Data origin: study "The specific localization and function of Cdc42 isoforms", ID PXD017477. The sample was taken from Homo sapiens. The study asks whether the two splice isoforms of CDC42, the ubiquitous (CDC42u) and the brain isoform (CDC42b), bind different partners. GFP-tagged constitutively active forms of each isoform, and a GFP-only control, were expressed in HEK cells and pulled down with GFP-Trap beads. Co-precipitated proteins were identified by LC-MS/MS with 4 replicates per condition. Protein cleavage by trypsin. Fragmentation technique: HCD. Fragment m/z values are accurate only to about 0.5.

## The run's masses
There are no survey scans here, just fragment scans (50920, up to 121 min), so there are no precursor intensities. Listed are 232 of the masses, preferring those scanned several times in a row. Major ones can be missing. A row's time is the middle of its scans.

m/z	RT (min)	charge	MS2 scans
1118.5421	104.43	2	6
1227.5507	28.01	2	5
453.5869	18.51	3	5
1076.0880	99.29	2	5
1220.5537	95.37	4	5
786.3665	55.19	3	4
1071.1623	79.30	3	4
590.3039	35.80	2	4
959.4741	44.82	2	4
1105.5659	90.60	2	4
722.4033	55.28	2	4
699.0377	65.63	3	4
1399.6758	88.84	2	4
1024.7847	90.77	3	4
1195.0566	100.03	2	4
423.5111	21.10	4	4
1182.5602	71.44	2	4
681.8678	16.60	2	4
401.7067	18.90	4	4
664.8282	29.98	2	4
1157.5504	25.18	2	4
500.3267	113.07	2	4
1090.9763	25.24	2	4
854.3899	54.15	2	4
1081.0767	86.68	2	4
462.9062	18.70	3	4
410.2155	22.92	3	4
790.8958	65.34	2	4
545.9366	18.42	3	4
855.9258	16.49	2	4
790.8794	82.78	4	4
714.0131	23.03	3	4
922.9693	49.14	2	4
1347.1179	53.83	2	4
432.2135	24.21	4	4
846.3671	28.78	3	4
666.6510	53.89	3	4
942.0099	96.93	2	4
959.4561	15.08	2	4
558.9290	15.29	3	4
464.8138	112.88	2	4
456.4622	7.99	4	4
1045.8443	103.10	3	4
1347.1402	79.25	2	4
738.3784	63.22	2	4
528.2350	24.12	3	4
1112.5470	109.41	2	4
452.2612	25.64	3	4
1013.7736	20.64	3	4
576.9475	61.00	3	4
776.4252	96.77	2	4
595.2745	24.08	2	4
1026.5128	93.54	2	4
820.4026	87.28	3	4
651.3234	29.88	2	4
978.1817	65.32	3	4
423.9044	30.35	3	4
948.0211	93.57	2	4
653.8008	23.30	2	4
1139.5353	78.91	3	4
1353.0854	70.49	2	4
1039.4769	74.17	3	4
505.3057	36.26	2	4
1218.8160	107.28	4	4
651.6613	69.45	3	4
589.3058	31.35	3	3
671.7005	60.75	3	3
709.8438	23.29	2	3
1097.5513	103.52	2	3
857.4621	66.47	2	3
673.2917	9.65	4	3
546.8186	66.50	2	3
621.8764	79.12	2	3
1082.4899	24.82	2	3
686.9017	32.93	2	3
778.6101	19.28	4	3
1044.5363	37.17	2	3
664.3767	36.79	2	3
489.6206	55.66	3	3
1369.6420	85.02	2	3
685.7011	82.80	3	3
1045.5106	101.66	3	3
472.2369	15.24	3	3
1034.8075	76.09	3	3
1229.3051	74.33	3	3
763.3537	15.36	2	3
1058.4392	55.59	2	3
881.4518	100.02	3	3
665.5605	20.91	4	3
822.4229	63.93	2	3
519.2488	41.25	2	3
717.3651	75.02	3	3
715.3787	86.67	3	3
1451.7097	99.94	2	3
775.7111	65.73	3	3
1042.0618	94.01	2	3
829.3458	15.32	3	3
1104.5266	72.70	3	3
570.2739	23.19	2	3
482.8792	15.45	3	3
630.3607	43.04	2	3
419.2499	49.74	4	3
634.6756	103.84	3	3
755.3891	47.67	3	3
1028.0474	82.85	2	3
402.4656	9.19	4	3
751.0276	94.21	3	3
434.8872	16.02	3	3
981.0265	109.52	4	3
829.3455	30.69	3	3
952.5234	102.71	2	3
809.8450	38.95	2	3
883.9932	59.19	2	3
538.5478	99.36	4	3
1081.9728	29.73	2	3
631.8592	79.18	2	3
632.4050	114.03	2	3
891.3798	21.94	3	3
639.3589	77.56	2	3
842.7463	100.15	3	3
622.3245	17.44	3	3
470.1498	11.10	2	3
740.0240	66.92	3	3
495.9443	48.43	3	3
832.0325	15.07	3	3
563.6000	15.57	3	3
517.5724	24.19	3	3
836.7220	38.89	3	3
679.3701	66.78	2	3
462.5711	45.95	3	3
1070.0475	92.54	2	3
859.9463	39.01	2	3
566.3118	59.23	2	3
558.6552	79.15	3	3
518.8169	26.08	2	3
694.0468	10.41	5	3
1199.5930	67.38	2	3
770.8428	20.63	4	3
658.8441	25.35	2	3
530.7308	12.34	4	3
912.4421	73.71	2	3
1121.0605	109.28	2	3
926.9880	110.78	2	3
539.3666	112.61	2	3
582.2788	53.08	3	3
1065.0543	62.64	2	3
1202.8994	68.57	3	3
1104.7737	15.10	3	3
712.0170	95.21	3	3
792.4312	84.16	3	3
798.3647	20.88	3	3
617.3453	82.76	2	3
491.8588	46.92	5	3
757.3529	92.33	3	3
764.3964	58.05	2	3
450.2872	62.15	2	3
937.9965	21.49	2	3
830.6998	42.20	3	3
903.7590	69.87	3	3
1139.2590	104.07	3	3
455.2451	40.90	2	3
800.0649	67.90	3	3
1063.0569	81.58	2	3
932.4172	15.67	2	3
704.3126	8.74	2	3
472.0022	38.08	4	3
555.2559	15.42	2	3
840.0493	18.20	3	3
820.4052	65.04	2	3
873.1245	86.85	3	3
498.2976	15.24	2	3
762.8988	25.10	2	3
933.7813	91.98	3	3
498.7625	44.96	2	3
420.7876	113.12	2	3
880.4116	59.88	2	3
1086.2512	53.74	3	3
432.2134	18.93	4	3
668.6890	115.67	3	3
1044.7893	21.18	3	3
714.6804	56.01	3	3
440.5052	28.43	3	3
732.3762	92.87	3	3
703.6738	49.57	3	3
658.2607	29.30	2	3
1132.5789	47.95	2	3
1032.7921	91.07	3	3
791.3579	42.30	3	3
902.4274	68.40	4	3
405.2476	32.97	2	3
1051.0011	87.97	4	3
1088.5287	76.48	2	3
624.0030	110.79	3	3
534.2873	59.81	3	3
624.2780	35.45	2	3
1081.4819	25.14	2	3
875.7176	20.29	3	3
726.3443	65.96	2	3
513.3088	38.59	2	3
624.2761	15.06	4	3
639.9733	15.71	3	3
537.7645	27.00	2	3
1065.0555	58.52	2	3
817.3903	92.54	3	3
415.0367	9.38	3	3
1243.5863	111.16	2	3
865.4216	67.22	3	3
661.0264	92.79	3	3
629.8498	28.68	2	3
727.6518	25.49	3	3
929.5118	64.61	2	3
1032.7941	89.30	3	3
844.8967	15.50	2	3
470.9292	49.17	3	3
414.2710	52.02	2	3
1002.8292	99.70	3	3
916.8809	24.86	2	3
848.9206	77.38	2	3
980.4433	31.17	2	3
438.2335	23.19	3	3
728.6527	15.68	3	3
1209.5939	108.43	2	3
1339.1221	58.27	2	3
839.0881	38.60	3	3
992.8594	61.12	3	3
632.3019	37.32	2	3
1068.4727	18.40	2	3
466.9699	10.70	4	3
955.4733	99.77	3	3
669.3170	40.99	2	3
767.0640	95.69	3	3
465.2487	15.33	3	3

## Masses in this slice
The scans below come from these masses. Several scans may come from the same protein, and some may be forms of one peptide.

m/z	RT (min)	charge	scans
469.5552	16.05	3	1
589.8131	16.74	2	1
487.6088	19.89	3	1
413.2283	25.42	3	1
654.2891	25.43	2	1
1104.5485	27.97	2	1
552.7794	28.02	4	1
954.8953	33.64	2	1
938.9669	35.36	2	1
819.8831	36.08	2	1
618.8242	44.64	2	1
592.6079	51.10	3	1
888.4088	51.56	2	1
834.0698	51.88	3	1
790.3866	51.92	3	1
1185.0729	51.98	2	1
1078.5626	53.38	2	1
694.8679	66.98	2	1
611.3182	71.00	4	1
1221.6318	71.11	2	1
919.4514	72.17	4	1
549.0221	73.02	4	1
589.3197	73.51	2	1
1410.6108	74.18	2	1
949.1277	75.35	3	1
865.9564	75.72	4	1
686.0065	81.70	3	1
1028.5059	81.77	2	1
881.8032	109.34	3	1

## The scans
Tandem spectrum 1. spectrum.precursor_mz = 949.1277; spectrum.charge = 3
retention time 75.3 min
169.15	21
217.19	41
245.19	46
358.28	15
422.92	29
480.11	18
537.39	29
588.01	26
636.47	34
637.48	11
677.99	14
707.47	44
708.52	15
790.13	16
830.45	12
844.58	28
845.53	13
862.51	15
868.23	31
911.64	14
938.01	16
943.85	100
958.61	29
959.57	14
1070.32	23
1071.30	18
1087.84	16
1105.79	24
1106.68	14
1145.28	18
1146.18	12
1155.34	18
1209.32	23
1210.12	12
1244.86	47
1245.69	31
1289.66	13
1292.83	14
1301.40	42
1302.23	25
Leading candidate: LMLAQDEERQASLADCLNHAVGFASR (fairly high)
From: Exportin-T (XPOT, O43592)
Assignments: {"217.19": "a2", "245.19": "b2", "358.28": "b3", "422.92": "y8 2+", "480.11": "y9 2+", "537.39": "y5", "588.01": "y11 2+", "636.47": "y6", "637.48": "y6 13C", "707.47": "y7", "708.52": "y7 13C", "830.45": "y23 3+", "844.58": "y8", "845.53": "y8 13C", "868.23": "y24 3+", "911.64": "y25 3+", "958.61": "y9", "959.57": "y9 13C", "1070.32": "b19 2+", "1087.84": "y20 2+", "1105.79": "b20 2+", "1145.28": "y21 2+", "1155.34": "b21 2+", "1209.32": "y22 2+", "1244.86": "y23 2+", "1289.66": "y12", "1292.83": "b24 2+", "1301.40": "y24 2+"}

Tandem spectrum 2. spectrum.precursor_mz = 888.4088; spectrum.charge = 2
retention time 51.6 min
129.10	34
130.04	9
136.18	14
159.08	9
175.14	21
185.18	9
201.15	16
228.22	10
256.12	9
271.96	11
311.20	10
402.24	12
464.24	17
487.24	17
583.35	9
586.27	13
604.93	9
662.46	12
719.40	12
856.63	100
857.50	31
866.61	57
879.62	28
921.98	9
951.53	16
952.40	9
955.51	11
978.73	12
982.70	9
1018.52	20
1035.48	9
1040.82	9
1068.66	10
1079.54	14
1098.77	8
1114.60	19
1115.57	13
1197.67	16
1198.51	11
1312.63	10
Leading candidate: KGTDIM[+15.9949]YTGTLDCWR (fairly high)
From: ADP/ATP translocase 2 (SLC25A5, P05141)
Assignments: {"136.18": "immonium Y", "159.08": "immonium W", "175.14": "y1", "402.24": "b4", "464.24": "y3", "662.46": "b6", "879.62": "p-H2O 2+", "951.53": "y8", "952.40": "y8 13C", "955.51": "a9", "1114.60": "y9", "1115.57": "y9 13C", "1197.67": "b11", "1198.51": "b11 13C", "1312.63": "b12"}

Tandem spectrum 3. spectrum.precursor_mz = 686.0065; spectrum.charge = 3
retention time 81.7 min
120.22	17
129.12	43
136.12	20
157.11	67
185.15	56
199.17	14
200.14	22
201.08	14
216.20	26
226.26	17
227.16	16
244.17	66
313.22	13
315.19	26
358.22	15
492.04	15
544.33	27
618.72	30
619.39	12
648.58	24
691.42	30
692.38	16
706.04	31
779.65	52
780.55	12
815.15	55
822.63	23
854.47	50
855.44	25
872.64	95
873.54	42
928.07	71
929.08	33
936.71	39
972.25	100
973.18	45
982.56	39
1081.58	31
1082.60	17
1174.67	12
Leading candidate: IAQDAFDDVVKYFGENPK (high)
From: Formin-like protein 2 (FMNL2, Q96PY5)
Assignments: {"120.22": "immonium F", "129.12": "y1-H2O", "136.12": "immonium Y", "157.11": "a2", "185.15": "b2", "226.26": "y2-H2O", "244.17": "y2", "313.22": "b3", "358.22": "y3", "492.04": "y8 2+", "544.33": "y5", "648.58": "y11 2+", "691.42": "y6", "692.38": "y6 13C", "706.04": "y12 2+", "779.65": "y13 2+", "815.15": "y14 2+", "854.47": "y7", "855.44": "y7 13C", "872.64": "y15 2+", "936.71": "y16 2+", "972.25": "y17 2+", "982.56": "y8", "1081.58": "y9", "1082.60": "y9 13C", "1174.67": "a11"}

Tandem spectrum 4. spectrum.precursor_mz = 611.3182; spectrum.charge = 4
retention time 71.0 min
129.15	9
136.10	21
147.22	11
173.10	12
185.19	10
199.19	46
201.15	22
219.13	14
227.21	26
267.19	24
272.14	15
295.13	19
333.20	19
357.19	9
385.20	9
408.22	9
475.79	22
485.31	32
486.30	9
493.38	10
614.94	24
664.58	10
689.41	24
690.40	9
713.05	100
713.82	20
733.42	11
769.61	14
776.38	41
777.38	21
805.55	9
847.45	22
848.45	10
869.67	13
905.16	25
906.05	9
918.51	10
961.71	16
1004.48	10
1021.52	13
Leading candidate: LLYMLAEALPVSHGAHFSGDVSK (high)
From: Exportin-T (XPOT, O43592)
Assignments: {"129.15": "y1-H2O", "136.10": "immonium Y", "147.22": "y1", "199.19": "a2", "227.21": "b2", "333.20": "y3", "475.79": "y14 3+", "614.94": "y12 2+", "664.58": "y13 2+", "713.05": "y14 2+", "769.61": "y15 2+", "869.67": "y17 2+", "905.16": "y18 2+", "961.71": "y19 2+", "1004.48": "y10"}

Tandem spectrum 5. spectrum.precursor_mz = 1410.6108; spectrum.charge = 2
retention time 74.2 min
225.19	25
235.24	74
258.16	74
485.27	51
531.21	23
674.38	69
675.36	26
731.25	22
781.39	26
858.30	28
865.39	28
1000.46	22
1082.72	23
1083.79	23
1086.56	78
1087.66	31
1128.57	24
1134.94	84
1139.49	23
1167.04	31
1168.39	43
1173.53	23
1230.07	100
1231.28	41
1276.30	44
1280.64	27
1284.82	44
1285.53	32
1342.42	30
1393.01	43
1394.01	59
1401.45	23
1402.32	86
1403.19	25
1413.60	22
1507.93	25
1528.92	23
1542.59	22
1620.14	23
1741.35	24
Leading candidate: HPSWMAAYHMNTIYLQEMMHSNQ (fairly high)
From: Probable ATP-dependent RNA helicase DDX20 (DDX20, Q9UHI6)
Assignments: {"235.24": "b2", "485.27": "y4", "781.39": "b7", "1082.72": "y18-H2O 2+", "1280.64": "y10", "1284.82": "y21-H2O 2+", "1342.42": "y22 2+", "1401.45": "p-H2O 2+"}

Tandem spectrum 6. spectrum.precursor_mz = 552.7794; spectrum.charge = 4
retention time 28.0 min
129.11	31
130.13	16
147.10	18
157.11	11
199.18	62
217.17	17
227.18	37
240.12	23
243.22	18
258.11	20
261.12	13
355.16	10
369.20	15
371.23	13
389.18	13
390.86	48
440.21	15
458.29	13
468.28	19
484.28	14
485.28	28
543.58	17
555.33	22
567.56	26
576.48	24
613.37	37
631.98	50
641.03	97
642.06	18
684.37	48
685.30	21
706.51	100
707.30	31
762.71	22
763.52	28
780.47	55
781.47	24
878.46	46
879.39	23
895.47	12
Leading candidate: LLEQEALMEQQDPKSPSHK (high)
From: Formin-like protein 2 (FMNL2, Q96PY5)
Assignments: {"129.11": "y1-H2O", "147.10": "y1", "199.18": "a2", "227.18": "b2", "371.23": "y3", "390.86": "y7 2+", "468.28": "y4", "484.28": "b4", "555.33": "y5", "576.48": "y10 2+", "613.37": "b5", "641.03": "y11 2+", "684.37": "b6", "685.30": "b6 13C", "706.51": "y12 2+", "780.47": "y7", "781.47": "y7 13C", "878.46": "y8-NH3", "879.39": "y8-NH3 13C", "895.47": "y8"}

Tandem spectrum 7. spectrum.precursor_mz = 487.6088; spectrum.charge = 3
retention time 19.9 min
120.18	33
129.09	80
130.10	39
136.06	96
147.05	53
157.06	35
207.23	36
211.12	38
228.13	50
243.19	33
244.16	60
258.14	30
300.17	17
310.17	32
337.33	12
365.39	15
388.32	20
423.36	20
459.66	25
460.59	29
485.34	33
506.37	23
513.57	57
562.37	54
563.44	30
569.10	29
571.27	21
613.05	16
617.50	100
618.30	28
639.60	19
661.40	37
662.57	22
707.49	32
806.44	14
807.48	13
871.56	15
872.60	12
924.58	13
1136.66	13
Leading candidate: VQPSDQVGKVIYK (high)
From: Cystathionine beta-synthase (CBS, P35520)
Assignments: {"129.09": "y1-H2O", "136.06": "immonium Y", "147.05": "y1", "211.12": "b2-NH3", "228.13": "b2", "310.17": "y2", "423.36": "y3", "569.10": "y10 2+", "617.50": "y11 2+", "707.49": "y6", "806.44": "y7", "1136.66": "y10"}

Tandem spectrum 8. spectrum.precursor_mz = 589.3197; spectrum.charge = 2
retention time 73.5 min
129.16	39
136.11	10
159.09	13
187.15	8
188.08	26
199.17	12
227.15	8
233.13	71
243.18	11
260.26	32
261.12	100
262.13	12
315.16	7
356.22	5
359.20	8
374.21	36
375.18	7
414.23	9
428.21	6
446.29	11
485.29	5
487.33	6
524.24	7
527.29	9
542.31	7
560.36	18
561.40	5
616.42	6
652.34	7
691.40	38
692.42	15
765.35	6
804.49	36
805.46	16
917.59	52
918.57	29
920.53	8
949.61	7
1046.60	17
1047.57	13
Leading candidate: MELLMNSVKI (high)
From: tRNA-uridine aminocarboxypropyltransferase 2 (DTWD2, Q8NBA8)
Assignments: {"233.13": "a2", "243.18": "y2-NH3 or b2-H2O", "260.26": "y2", "261.12": "b2", "356.22": "b3-H2O", "359.20": "y3", "374.21": "b3", "375.18": "b3 13C", "428.21": "y4-H2O", "446.29": "y4", "487.33": "b4", "542.31": "y5-H2O", "560.36": "y5", "561.40": "y5 13C", "691.40": "y6", "692.42": "y6 13C", "804.49": "y7", "805.46": "y7 13C", "917.59": "y8", "1046.60": "y9 or b9"}

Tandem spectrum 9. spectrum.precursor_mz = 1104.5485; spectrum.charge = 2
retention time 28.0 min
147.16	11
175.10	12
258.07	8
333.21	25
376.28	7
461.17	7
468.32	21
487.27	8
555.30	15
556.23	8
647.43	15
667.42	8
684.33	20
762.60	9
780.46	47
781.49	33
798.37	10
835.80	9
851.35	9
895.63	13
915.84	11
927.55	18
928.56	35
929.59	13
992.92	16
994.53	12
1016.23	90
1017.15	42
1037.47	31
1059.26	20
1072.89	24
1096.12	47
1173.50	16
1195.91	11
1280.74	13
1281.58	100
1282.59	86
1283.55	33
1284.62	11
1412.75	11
The same neutral mass as scan 6, in a different charge state and at about the same time. Recurring here: scan 6's b6, y1, y4, y5, y7 and y8.
Leading candidate: LLEQEALMEQQDPKSPSHK (fairly high)
From: Formin-like protein 2 (FMNL2, Q96PY5)
Assignments: {"147.16": "y1", "468.32": "y4", "555.30": "y5", "667.42": "b6-NH3", "684.33": "b6", "780.46": "y7", "798.37": "y14 2+", "895.63": "y8", "928.56": "b8", "929.59": "b8 13C", "1280.74": "y11"}

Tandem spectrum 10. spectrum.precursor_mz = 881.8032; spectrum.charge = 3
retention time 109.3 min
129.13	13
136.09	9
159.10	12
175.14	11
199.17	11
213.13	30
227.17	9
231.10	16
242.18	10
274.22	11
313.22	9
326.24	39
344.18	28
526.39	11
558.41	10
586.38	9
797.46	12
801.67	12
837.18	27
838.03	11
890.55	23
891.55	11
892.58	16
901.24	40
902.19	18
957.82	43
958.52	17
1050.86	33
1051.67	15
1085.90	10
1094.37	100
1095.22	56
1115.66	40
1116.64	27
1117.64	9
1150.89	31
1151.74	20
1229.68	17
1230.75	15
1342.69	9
Leading candidate: ETLISWLQAQMLNPQPEKTFIR (high)
From: Exportin-T (XPOT, O43592)
Assignments: {"159.10": "immonium W", "175.14": "y1", "213.13": "b2-H2O", "231.10": "b2", "326.24": "b3-H2O", "344.18": "b3", "526.39": "b5-H2O", "558.41": "y9 2+ or y14 3+", "801.67": "y13 2+", "837.18": "y14 2+", "890.55": "y7", "891.55": "y7 13C", "901.24": "y15 2+", "957.82": "y16 2+", "1050.86": "y17 2+", "1094.37": "y18 2+", "1115.66": "y9", "1116.64": "y9 13C", "1150.89": "y19 2+", "1229.68": "y10", "1230.75": "y10 13C", "1342.69": "y11"}

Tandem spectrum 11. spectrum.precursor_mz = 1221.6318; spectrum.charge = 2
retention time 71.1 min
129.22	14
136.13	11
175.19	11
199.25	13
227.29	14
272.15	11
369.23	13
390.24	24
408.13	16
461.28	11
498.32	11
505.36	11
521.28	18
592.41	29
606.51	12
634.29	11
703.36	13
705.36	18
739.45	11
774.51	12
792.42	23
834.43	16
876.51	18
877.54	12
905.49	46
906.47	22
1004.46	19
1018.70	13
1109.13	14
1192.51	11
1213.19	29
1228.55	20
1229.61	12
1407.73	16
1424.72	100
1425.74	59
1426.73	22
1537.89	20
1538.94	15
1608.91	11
Leading candidate: LLYMLAEALPVSHGAHFSGDVSK (high)
From: Exportin-T (XPOT, O43592)
Assignments: {"136.13": "immonium Y", "199.25": "a2", "227.29": "b2", "390.24": "b3", "505.36": "y5", "521.28": "b4", "592.41": "y6", "634.29": "b5", "705.36": "b6", "739.45": "y7", "834.43": "b7", "876.51": "y8", "905.49": "b8", "906.47": "b8 13C", "1004.46": "y10", "1018.70": "b9", "1228.55": "y12", "1229.61": "y12 13C", "1407.73": "y14-NH3", "1424.72": "y14", "1425.74": "y14 13C", "1537.89": "y15", "1538.94": "y15 13C", "1608.91": "y16"}

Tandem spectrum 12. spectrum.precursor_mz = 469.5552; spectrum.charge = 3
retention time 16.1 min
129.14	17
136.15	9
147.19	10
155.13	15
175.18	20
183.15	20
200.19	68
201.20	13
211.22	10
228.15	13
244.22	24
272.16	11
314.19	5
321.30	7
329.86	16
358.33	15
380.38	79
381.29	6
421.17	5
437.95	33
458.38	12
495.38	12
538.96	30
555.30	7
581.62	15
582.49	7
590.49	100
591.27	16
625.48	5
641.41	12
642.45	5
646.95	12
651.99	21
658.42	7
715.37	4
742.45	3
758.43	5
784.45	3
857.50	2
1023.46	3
Leading candidate: NLCSDDTPMVRR (fairly high)
From: Serine/threonine-protein phosphatase 2A 65 kDa regulatory subunit A alpha isoform (PPP2R1A, P30153)
Assignments: {"175.18": "y1", "200.19": "a2", "211.22": "b2-NH3", "228.15": "b2", "329.86": "y5 2+", "380.38": "y6 2+", "437.95": "y7 2+", "495.38": "y8 2+", "538.96": "y9 2+ or b10 2+", "590.49": "y10 2+", "641.41": "y5-NH3", "642.45": "y5-NH3 13C", "646.95": "y11 2+", "658.42": "y5", "742.45": "y6-NH3", "857.50": "y7-NH3"}

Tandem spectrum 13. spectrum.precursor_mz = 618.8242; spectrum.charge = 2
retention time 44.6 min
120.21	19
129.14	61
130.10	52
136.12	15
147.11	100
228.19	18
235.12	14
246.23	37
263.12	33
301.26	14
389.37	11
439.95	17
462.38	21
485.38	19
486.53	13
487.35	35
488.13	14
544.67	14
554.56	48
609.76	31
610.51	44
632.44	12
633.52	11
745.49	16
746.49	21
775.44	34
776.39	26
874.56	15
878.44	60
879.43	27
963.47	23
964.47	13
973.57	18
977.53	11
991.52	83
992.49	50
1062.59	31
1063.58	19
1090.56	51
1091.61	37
Leading candidate: EFRGLGDCLVK (fairly high)
From: ADP/ATP translocase 2 (SLC25A5, P05141) (or a close relative)
Assignments: {"120.21": "immonium F", "129.14": "y1-H2O", "147.11": "y1", "228.19": "y2-H2O", "246.23": "y2", "439.95": "b8 2+", "462.38": "y4", "554.56": "y10 2+", "609.76": "p-H2O 2+", "632.44": "a6", "775.44": "b7", "878.44": "b8", "879.43": "b8 13C", "963.47": "a9", "973.57": "b9-H2O", "991.52": "b9", "992.49": "b9 13C", "1090.56": "b10", "1091.61": "b10 13C"}

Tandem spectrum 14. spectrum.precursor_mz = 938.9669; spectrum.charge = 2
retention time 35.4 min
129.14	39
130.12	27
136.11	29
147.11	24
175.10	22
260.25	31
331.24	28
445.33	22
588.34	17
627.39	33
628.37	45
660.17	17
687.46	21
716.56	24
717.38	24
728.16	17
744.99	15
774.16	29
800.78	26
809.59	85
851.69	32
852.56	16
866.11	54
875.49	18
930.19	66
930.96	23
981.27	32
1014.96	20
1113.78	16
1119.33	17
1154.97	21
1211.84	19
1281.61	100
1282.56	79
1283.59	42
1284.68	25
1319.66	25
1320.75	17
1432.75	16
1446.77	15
Leading candidate: MKEEMDRAQAELNALK (high)
From: Tumor susceptibility gene 101 protein (TSG101, Q99816)
Assignments: {"129.14": "y1-H2O", "147.11": "y1", "260.25": "y2", "331.24": "y3", "445.33": "y4", "687.46": "y6", "744.99": "y13 2+", "774.16": "b13 2+", "809.59": "y14 2+ or b14 2+", "866.11": "b15 2+", "930.19": "p-H2O 2+", "1113.78": "y10", "1319.66": "b11", "1320.75": "b11 13C", "1432.75": "b12"}

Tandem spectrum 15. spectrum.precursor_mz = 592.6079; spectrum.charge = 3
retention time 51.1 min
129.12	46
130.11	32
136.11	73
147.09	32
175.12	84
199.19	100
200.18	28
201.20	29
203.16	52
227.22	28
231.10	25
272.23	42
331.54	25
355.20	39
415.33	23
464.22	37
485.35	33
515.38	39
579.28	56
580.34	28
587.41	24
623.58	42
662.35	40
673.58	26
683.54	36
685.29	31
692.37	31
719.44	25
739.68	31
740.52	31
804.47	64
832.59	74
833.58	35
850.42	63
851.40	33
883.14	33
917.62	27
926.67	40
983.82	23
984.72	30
Same neutral mass as scan 2, in a different charge state and at about the same time. Recurring here: scan 2's b6, y1 and y3.
Leading candidate: KGTDIM[+15.9949]YTGTLDCWR (fairly high)
From: ADP/ATP translocase 2 (SLC25A5, P05141)
Assignments: {"136.11": "immonium Y", "175.12": "y1", "331.54": "b6 2+", "464.22": "y3", "515.38": "b5", "579.28": "y4", "580.34": "y4 13C", "662.35": "b6", "692.37": "y5", "850.42": "y7", "851.40": "y7 13C"}

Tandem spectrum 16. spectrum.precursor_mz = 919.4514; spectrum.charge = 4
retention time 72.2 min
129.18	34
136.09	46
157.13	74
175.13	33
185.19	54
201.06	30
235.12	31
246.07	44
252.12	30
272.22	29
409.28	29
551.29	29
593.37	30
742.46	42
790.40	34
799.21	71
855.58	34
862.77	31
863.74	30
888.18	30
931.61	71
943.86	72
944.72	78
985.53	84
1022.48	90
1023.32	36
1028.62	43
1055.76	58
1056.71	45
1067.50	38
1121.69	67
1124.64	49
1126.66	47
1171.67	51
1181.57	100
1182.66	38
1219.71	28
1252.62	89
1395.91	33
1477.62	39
Leading candidate: AIMNYQYGFNMVMSHPHAVNEIALSLNNKNPR at M+1 (medium); alternatively AIMNYQYGFNMVMSHPHAVN[+0.9840]EIALSLNNKNPR (very low)
From: Formin-like protein 2 (FMNL2, Q96PY5), if the peptide is right
Assignments, taking the likeliest candidate: {"136.09": "immonium Y", "157.13": "a2 or y1-H2O", "175.13": "y1", "185.19": "b2", "272.22": "y2", "593.37": "b5", "742.46": "y6", "855.58": "y7", "943.86": "y17 2+", "985.53": "y26 3+", "1055.76": "y9", "1056.71": "y9 13C", "1121.69": "y20 2+", "1126.66": "y10", "1395.91": "y25 2+", "1477.62": "y26 2+"}

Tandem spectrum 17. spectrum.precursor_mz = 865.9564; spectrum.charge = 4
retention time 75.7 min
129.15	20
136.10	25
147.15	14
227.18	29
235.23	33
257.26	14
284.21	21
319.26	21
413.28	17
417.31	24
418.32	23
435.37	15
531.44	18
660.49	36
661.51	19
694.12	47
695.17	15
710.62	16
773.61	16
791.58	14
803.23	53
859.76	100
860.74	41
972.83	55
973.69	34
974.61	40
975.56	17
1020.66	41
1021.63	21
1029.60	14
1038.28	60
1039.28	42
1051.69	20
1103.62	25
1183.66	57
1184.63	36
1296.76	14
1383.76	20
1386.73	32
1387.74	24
Leading candidate: KKPLPYGSHNIALGQLPEMPWESNIEIVGSR (fairly high)
From: FAST kinase domain-containing protein 1, mitochondrial (FASTKD1, Q53R41)
Assignments: {"129.15": "b2 2+", "136.10": "immonium Y", "257.26": "b2", "319.26": "y3", "418.32": "y4", "531.44": "y5", "660.49": "y6", "661.51": "y6 13C", "694.12": "y12 2+", "710.62": "b13 2+", "773.61": "y7", "803.23": "b15 2+", "859.76": "b16 2+", "972.83": "b18 2+", "974.61": "y9", "975.56": "y9 13C", "1038.28": "b19 2+", "1103.62": "y10", "1386.73": "y12", "1387.74": "y12 13C"}

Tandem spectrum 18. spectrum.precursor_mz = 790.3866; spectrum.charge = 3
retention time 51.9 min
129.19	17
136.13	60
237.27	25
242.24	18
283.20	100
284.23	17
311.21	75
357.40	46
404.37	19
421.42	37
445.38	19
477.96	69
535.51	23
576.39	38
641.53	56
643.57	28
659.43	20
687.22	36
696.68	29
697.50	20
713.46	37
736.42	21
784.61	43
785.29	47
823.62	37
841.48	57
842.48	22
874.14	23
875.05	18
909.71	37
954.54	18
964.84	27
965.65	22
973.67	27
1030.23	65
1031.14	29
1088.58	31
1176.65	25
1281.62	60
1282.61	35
Leading candidate: YFLQATHVQPDDIGAHMNVGR (high)
From: Protein O-mannosyl-transferase TMTC3 (TMTC3, Q6ZXV5)
Assignments: {"136.13": "immonium Y", "283.20": "a2", "311.21": "b2", "357.40": "y10 3+ or y6 2+", "421.42": "y8 2+", "445.38": "y4", "477.96": "y9 2+", "535.51": "y10 2+", "576.39": "y5", "641.53": "y12 2+", "687.22": "y19 3+", "713.46": "y6", "736.42": "y20 3+", "823.62": "y15 2+", "841.48": "y8", "842.48": "y8 13C", "874.14": "y16 2+", "909.71": "y17 2+", "954.54": "y9", "973.67": "y18 2+", "1030.23": "y19 2+", "1088.58": "b9", "1281.62": "y12", "1282.61": "y12 13C"}

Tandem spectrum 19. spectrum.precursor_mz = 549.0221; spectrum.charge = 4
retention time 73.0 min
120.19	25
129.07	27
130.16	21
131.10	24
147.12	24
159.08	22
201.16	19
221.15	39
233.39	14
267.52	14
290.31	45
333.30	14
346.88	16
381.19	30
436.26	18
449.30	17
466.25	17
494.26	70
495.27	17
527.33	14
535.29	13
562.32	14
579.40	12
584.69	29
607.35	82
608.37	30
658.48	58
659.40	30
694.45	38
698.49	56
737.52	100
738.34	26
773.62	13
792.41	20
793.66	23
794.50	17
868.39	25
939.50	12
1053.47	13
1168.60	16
Leading candidate: GGHEIILSAFDNFKEVCGEK (fairly high)
From: Formin-like protein 2 (FMNL2, Q96PY5)
Assignments: {"120.19": "immonium F", "129.07": "y1-H2O", "147.12": "y1", "333.30": "y3", "381.19": "b4", "436.26": "y4", "466.25": "a5", "494.26": "b5", "495.27": "b5 13C", "527.33": "y9 2+", "535.29": "y5", "579.40": "a6", "584.69": "y10 2+", "607.35": "b6", "608.37": "b6 13C", "658.48": "y11 2+", "737.52": "y13 2+", "792.41": "y7", "939.50": "y8", "1053.47": "y9", "1168.60": "y10"}

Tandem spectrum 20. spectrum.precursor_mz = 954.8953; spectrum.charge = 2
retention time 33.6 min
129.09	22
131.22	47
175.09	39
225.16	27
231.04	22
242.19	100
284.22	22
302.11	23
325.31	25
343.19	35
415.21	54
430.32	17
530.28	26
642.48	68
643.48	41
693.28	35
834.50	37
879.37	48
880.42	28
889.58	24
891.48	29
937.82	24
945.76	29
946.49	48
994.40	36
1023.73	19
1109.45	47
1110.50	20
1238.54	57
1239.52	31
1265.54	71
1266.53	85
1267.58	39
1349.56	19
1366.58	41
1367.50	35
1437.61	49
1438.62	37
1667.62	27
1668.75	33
Leading candidate: LQTEAQEDDWYDCHR (fairly high)
From: Probable ATP-dependent RNA helicase DDX20 (DDX20, Q9UHI6)
Assignments: {"175.09": "y1", "225.16": "b2-NH3", "242.19": "b2", "325.31": "b3-H2O", "343.19": "b3", "415.21": "y3", "530.28": "y4", "693.28": "y5", "834.50": "y13 2+", "879.37": "y6", "880.42": "y6 13C", "889.58": "y14-H2O 2+", "945.76": "p-H2O 2+", "994.40": "y7", "1109.45": "y8", "1110.50": "y8 13C", "1238.54": "y9", "1239.52": "y9 13C", "1349.56": "y10-NH3", "1366.58": "y10", "1367.50": "y10 13C", "1437.61": "y11", "1438.62": "y11 13C", "1667.62": "y13", "1668.75": "y13 13C"}

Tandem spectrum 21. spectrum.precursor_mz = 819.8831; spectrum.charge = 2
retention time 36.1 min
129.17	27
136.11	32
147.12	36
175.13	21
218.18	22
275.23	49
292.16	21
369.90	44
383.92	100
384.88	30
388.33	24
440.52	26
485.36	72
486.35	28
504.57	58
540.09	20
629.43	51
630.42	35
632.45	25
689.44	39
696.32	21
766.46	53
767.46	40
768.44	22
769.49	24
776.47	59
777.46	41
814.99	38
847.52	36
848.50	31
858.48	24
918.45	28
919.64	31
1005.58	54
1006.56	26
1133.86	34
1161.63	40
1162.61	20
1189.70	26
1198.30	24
Leading candidate: GEYQGVFHCAVETAK (fairly high)
From: Mitochondrial dicarboxylate carrier (SLC25A10, Q9UBX3)
Assignments: {"129.17": "y1-H2O", "136.11": "immonium Y", "147.12": "y1", "218.18": "y2", "858.48": "y8", "918.45": "b8", "1005.58": "y9", "1006.56": "y9 13C", "1161.63": "y11", "1162.61": "y11 13C"}

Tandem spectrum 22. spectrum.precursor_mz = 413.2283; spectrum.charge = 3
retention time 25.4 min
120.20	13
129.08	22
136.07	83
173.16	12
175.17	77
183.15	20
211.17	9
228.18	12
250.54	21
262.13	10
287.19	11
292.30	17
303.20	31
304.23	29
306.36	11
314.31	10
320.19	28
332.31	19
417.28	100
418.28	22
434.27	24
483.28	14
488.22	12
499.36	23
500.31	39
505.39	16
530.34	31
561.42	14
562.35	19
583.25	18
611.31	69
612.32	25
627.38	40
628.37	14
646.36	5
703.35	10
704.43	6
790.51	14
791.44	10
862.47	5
Leading candidate: YRYQPLLER (high)
From: FAST kinase domain-containing protein 1, mitochondrial (FASTKD1, Q53R41)
Assignments: {"136.07": "immonium Y", "175.17": "y1", "287.19": "y2-NH3", "292.30": "a2", "303.20": "b2-NH3", "304.23": "y2", "306.36": "b4 2+", "314.31": "y5 2+", "320.19": "b2", "417.28": "y3", "418.28": "y3 13C", "483.28": "b3", "530.34": "y4", "611.31": "b4", "612.32": "b4 13C", "627.38": "y5", "628.37": "y5 13C"}

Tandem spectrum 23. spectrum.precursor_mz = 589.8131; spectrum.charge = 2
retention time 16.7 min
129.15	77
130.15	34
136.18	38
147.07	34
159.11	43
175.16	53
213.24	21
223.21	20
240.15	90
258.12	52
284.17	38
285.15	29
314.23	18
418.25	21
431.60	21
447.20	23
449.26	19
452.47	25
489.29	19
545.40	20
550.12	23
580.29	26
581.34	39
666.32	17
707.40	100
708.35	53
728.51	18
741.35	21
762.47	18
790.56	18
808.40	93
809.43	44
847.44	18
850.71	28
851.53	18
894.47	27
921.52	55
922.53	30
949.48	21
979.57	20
Leading candidate: ASVLTPYYHK (high)
From: FAST kinase domain-containing protein 1, mitochondrial (FASTKD1, Q53R41)
Assignments: {"129.15": "y1-H2O", "136.18": "immonium Y", "147.07": "y1", "159.11": "b2", "240.15": "b3-H2O", "258.12": "b3", "284.17": "y2", "447.20": "y3", "452.47": "y7-H2O 2+", "545.40": "y9-H2O 2+", "707.40": "y5", "708.35": "y5 13C", "808.40": "y6", "809.43": "y6 13C", "921.52": "y7", "922.53": "y7 13C"}

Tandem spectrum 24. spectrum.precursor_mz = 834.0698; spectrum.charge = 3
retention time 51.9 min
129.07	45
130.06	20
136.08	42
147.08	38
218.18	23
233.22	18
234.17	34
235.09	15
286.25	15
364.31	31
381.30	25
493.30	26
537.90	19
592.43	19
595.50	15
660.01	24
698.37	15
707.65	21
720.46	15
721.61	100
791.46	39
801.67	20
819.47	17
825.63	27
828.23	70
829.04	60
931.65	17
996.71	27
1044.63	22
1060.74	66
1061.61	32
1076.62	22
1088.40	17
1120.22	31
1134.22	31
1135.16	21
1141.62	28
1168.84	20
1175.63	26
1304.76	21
Leading candidate: ERKPLENLSDEDRFMMQFSK (fairly high)
From: Formin-like protein 2 (FMNL2, Q96PY5)
Assignments: {"129.07": "y1-H2O", "147.08": "y1", "234.17": "y2", "286.25": "b2", "381.30": "y3", "493.30": "b4-H2O", "537.90": "y8 2+", "595.50": "y9 2+", "660.01": "y10 2+", "707.65": "b17 3+", "791.46": "y19 3+", "828.23": "p-H2O 3+", "996.71": "b16 2+", "1060.74": "b17 2+", "1134.22": "b18 2+", "1168.84": "b19-H2O 2+"}

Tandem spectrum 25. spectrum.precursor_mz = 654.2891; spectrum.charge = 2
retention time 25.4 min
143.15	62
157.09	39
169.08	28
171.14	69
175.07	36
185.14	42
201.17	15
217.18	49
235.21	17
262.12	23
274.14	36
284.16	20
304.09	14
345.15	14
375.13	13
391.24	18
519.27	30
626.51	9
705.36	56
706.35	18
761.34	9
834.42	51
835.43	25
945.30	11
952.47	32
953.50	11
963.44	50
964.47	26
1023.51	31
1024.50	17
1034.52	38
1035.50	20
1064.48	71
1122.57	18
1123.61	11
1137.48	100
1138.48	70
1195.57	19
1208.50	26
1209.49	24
Leading candidate: VACAEEWQESR (fairly high)
From: TIP41-like protein (TIPRL, O75663)
Assignments: {"143.15": "a2", "157.09": "y1-H2O", "171.14": "b2", "175.07": "y1", "262.12": "y2", "274.14": "b3", "345.15": "b4", "391.24": "y3", "519.27": "y4", "705.36": "y5", "706.35": "y5 13C", "761.34": "a7", "834.42": "y6", "835.43": "y6 13C", "963.44": "y7", "964.47": "y7 13C", "1034.52": "y8", "1035.50": "y8 13C", "1137.48": "y9", "1138.48": "y9 13C", "1208.50": "y10", "1209.49": "y10 13C"}

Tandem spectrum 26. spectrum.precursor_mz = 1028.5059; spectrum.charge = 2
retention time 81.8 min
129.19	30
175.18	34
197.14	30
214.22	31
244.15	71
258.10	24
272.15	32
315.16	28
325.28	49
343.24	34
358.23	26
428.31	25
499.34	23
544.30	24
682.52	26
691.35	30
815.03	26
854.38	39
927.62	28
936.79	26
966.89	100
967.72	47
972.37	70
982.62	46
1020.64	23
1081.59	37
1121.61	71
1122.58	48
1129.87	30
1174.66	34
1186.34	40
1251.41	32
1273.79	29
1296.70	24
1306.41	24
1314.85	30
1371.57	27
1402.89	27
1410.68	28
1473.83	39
The same neutral mass as scan 3, at another charge and at about the same time. Recurring here: that scan's y5, y6, y7, y8, y9, y14 2+, y16 2+ and y17 2+.
Leading candidate: IAQDAFDDVVKYFGENPK (high)
From: Formin-like protein 2 (FMNL2, Q96PY5)
Assignments: {"129.19": "y1-H2O", "244.15": "y2", "358.23": "y3", "428.31": "b4", "499.34": "b5", "544.30": "y5", "691.35": "y6", "815.03": "y14 2+", "854.38": "y7", "927.62": "y16-H2O 2+", "936.79": "y16 2+", "972.37": "y17 2+", "982.62": "y8", "1081.59": "y9", "1410.68": "y12"}

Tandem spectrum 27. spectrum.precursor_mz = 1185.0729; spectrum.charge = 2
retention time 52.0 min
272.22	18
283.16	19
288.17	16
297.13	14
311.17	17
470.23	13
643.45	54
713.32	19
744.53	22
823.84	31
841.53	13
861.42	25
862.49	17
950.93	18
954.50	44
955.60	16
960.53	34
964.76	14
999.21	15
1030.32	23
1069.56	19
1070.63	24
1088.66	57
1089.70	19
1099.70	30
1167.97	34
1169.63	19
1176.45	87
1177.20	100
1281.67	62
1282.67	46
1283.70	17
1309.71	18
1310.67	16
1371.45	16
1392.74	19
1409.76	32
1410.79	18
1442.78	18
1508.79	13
The same neutral mass as scan 18, at another charge and at about the same time. The peaks in common include scan 18's b2, b9, y6, y8, y9, y12, y15 2+ and y19 2+.
Leading candidate: YFLQATHVQPDDIGAHMNVGR (fairly high)
From: Protein O-mannosyl-transferase TMTC3 (TMTC3, Q6ZXV5)
Assignments: {"283.16": "a2", "311.17": "b2", "713.32": "y6", "823.84": "y15 2+", "841.53": "y8", "861.42": "b7", "862.49": "b7 13C", "954.50": "y9", "955.60": "y9 13C", "960.53": "b8", "1030.32": "y19 2+", "1069.56": "y10", "1070.63": "b9-H2O", "1088.66": "b9", "1089.70": "b9 13C", "1176.45": "p-H2O 2+", "1281.67": "y12", "1282.67": "y12 13C", "1392.74": "y13-NH3", "1409.76": "y13", "1410.79": "y13 13C", "1508.79": "y14"}

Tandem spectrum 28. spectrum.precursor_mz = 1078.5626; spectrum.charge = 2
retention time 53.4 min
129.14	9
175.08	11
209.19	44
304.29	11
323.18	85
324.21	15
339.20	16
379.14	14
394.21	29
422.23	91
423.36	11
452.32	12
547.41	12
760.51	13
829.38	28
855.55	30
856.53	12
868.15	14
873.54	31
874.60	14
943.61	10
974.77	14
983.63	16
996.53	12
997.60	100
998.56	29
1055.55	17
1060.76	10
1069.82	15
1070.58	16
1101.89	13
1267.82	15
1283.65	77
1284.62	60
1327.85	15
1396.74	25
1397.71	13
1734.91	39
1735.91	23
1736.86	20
Leading candidate: AHNVPLKLPMPEPGELEER (high)
From: Formin-like protein 2 (FMNL2, Q96PY5)
Assignments: {"175.08": "y1", "209.19": "b2", "304.29": "y2", "323.18": "b3", "394.21": "a4", "422.23": "b4", "423.36": "b4 13C", "760.51": "b7", "829.38": "y7", "855.55": "b8-H2O", "868.15": "y15 2+", "873.54": "b8", "874.60": "b8 13C", "974.77": "y17 2+", "1055.55": "y9", "1069.82": "p-H2O 2+", "1283.65": "y11", "1284.62": "y11 13C", "1327.85": "b12", "1396.74": "y12", "1397.71": "y12 13C", "1734.91": "y15", "1735.91": "y15 13C"}

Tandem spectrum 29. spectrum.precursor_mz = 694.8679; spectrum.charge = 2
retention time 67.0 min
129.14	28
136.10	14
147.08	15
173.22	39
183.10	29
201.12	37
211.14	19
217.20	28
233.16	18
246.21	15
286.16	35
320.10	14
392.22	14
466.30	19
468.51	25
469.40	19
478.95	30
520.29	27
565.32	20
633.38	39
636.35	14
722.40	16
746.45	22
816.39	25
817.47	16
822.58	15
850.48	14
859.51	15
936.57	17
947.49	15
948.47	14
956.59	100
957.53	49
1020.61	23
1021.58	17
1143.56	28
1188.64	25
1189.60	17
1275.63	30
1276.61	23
Leading candidate: ISCEPLIIQMNK (fairly high)
From: FAST kinase domain-containing protein 1, mitochondrial (FASTKD1, Q53R41)
Assignments: {"129.14": "y1-H2O", "147.08": "y1", "173.22": "a2", "183.10": "b2-H2O", "201.12": "b2", "286.16": "b3-H2O", "392.22": "y3", "478.95": "y8 2+", "520.29": "y4", "633.38": "y5", "746.45": "y6", "859.51": "y7", "956.59": "y8", "957.53": "y8 13C", "1188.64": "y10", "1189.60": "y10 13C", "1275.63": "y11", "1276.61": "y11 13C"}

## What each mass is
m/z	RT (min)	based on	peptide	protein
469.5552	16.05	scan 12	NLCSDDTPMVRR	PPP2R1A
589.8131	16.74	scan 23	ASVLTPYYHK	FASTKD1
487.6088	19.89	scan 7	VQPSDQVGKVIYK	CBS
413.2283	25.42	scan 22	YRYQPLLER	FASTKD1
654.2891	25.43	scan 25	VACAEEWQESR	TIPRL
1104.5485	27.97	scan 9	LLEQEALMEQQDPKSPSHK	FMNL2
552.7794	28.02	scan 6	LLEQEALMEQQDPKSPSHK	FMNL2
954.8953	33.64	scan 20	LQTEAQEDDWYDCHR	DDX20
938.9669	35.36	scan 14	MKEEMDRAQAELNALK	TSG101
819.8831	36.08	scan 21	GEYQGVFHCAVETAK	SLC25A10
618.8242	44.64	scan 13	EFRGLGDCLVK	SLC25A5 (or a close relative)
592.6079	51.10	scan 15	KGTDIM[+15.9949]YTGTLDCWR	SLC25A5
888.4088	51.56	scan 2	KGTDIM[+15.9949]YTGTLDCWR	SLC25A5
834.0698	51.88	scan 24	ERKPLENLSDEDRFMMQFSK	FMNL2
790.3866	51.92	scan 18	YFLQATHVQPDDIGAHMNVGR	TMTC3
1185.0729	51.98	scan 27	YFLQATHVQPDDIGAHMNVGR	TMTC3
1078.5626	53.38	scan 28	AHNVPLKLPMPEPGELEER	FMNL2
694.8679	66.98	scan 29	ISCEPLIIQMNK	FASTKD1
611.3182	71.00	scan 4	LLYMLAEALPVSHGAHFSGDVSK	XPOT
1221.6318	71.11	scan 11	LLYMLAEALPVSHGAHFSGDVSK	XPOT
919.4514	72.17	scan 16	AIMNYQYGFNMVMSHPHAVNEIALSLNNKNPR at M+1 (uncertain)	FMNL2, if the peptide is right
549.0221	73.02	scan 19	GGHEIILSAFDNFKEVCGEK	FMNL2
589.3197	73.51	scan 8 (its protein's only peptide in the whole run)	MELLMNSVKI	DTWD2 (rests on one peptide)
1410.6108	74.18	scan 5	HPSWMAAYHMNTIYLQEMMHSNQ	DDX20
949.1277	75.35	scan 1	LMLAQDEERQASLADCLNHAVGFASR	XPOT
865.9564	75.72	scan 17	KKPLPYGSHNIALGQLPEMPWESNIEIVGSR	FASTKD1
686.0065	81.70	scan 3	IAQDAFDDVVKYFGENPK	FMNL2
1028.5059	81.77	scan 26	IAQDAFDDVVKYFGENPK	FMNL2
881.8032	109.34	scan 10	ETLISWLQAQMLNPQPEKTFIR	XPOT

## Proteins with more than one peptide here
- Scans 1, 4, 10 and 11: 3 peptides of Exportin-T (XPOT, O43592). These scans cover residues 81-102, 452-474 and 635-660 of its 962 residues.
- Scans 2, 13 and 15: 2 peptides of ADP/ATP translocase 2 (SLC25A5, P05141). These scans cover residues 153-163 and 245-259 of its 298 residues. 1 of the peptides could also come from a close relative.
- Scans 3, 6, 9, 19, 24, 26 and 28: 5 peptides of Formin-like protein 2 (FMNL2, Q96PY5). These scans cover residues 16-34, 278-297, 755-774, 946-963 and 1002-1020 of its 1086 residues. Scan 16 may belong here too.
- Scans 5 and 20: 2 peptides of Probable ATP-dependent RNA helicase DDX20 (DDX20, Q9UHI6). These scans cover residues 746-760 and 802-824 of its 824 residues.
- Scans 17, 22, 23 and 29: 4 peptides of FAST kinase domain-containing protein 1, mitochondrial (FASTKD1, Q53R41). These scans cover residues 34-45, 243-251, 719-728 and 739-769 of its 847 residues.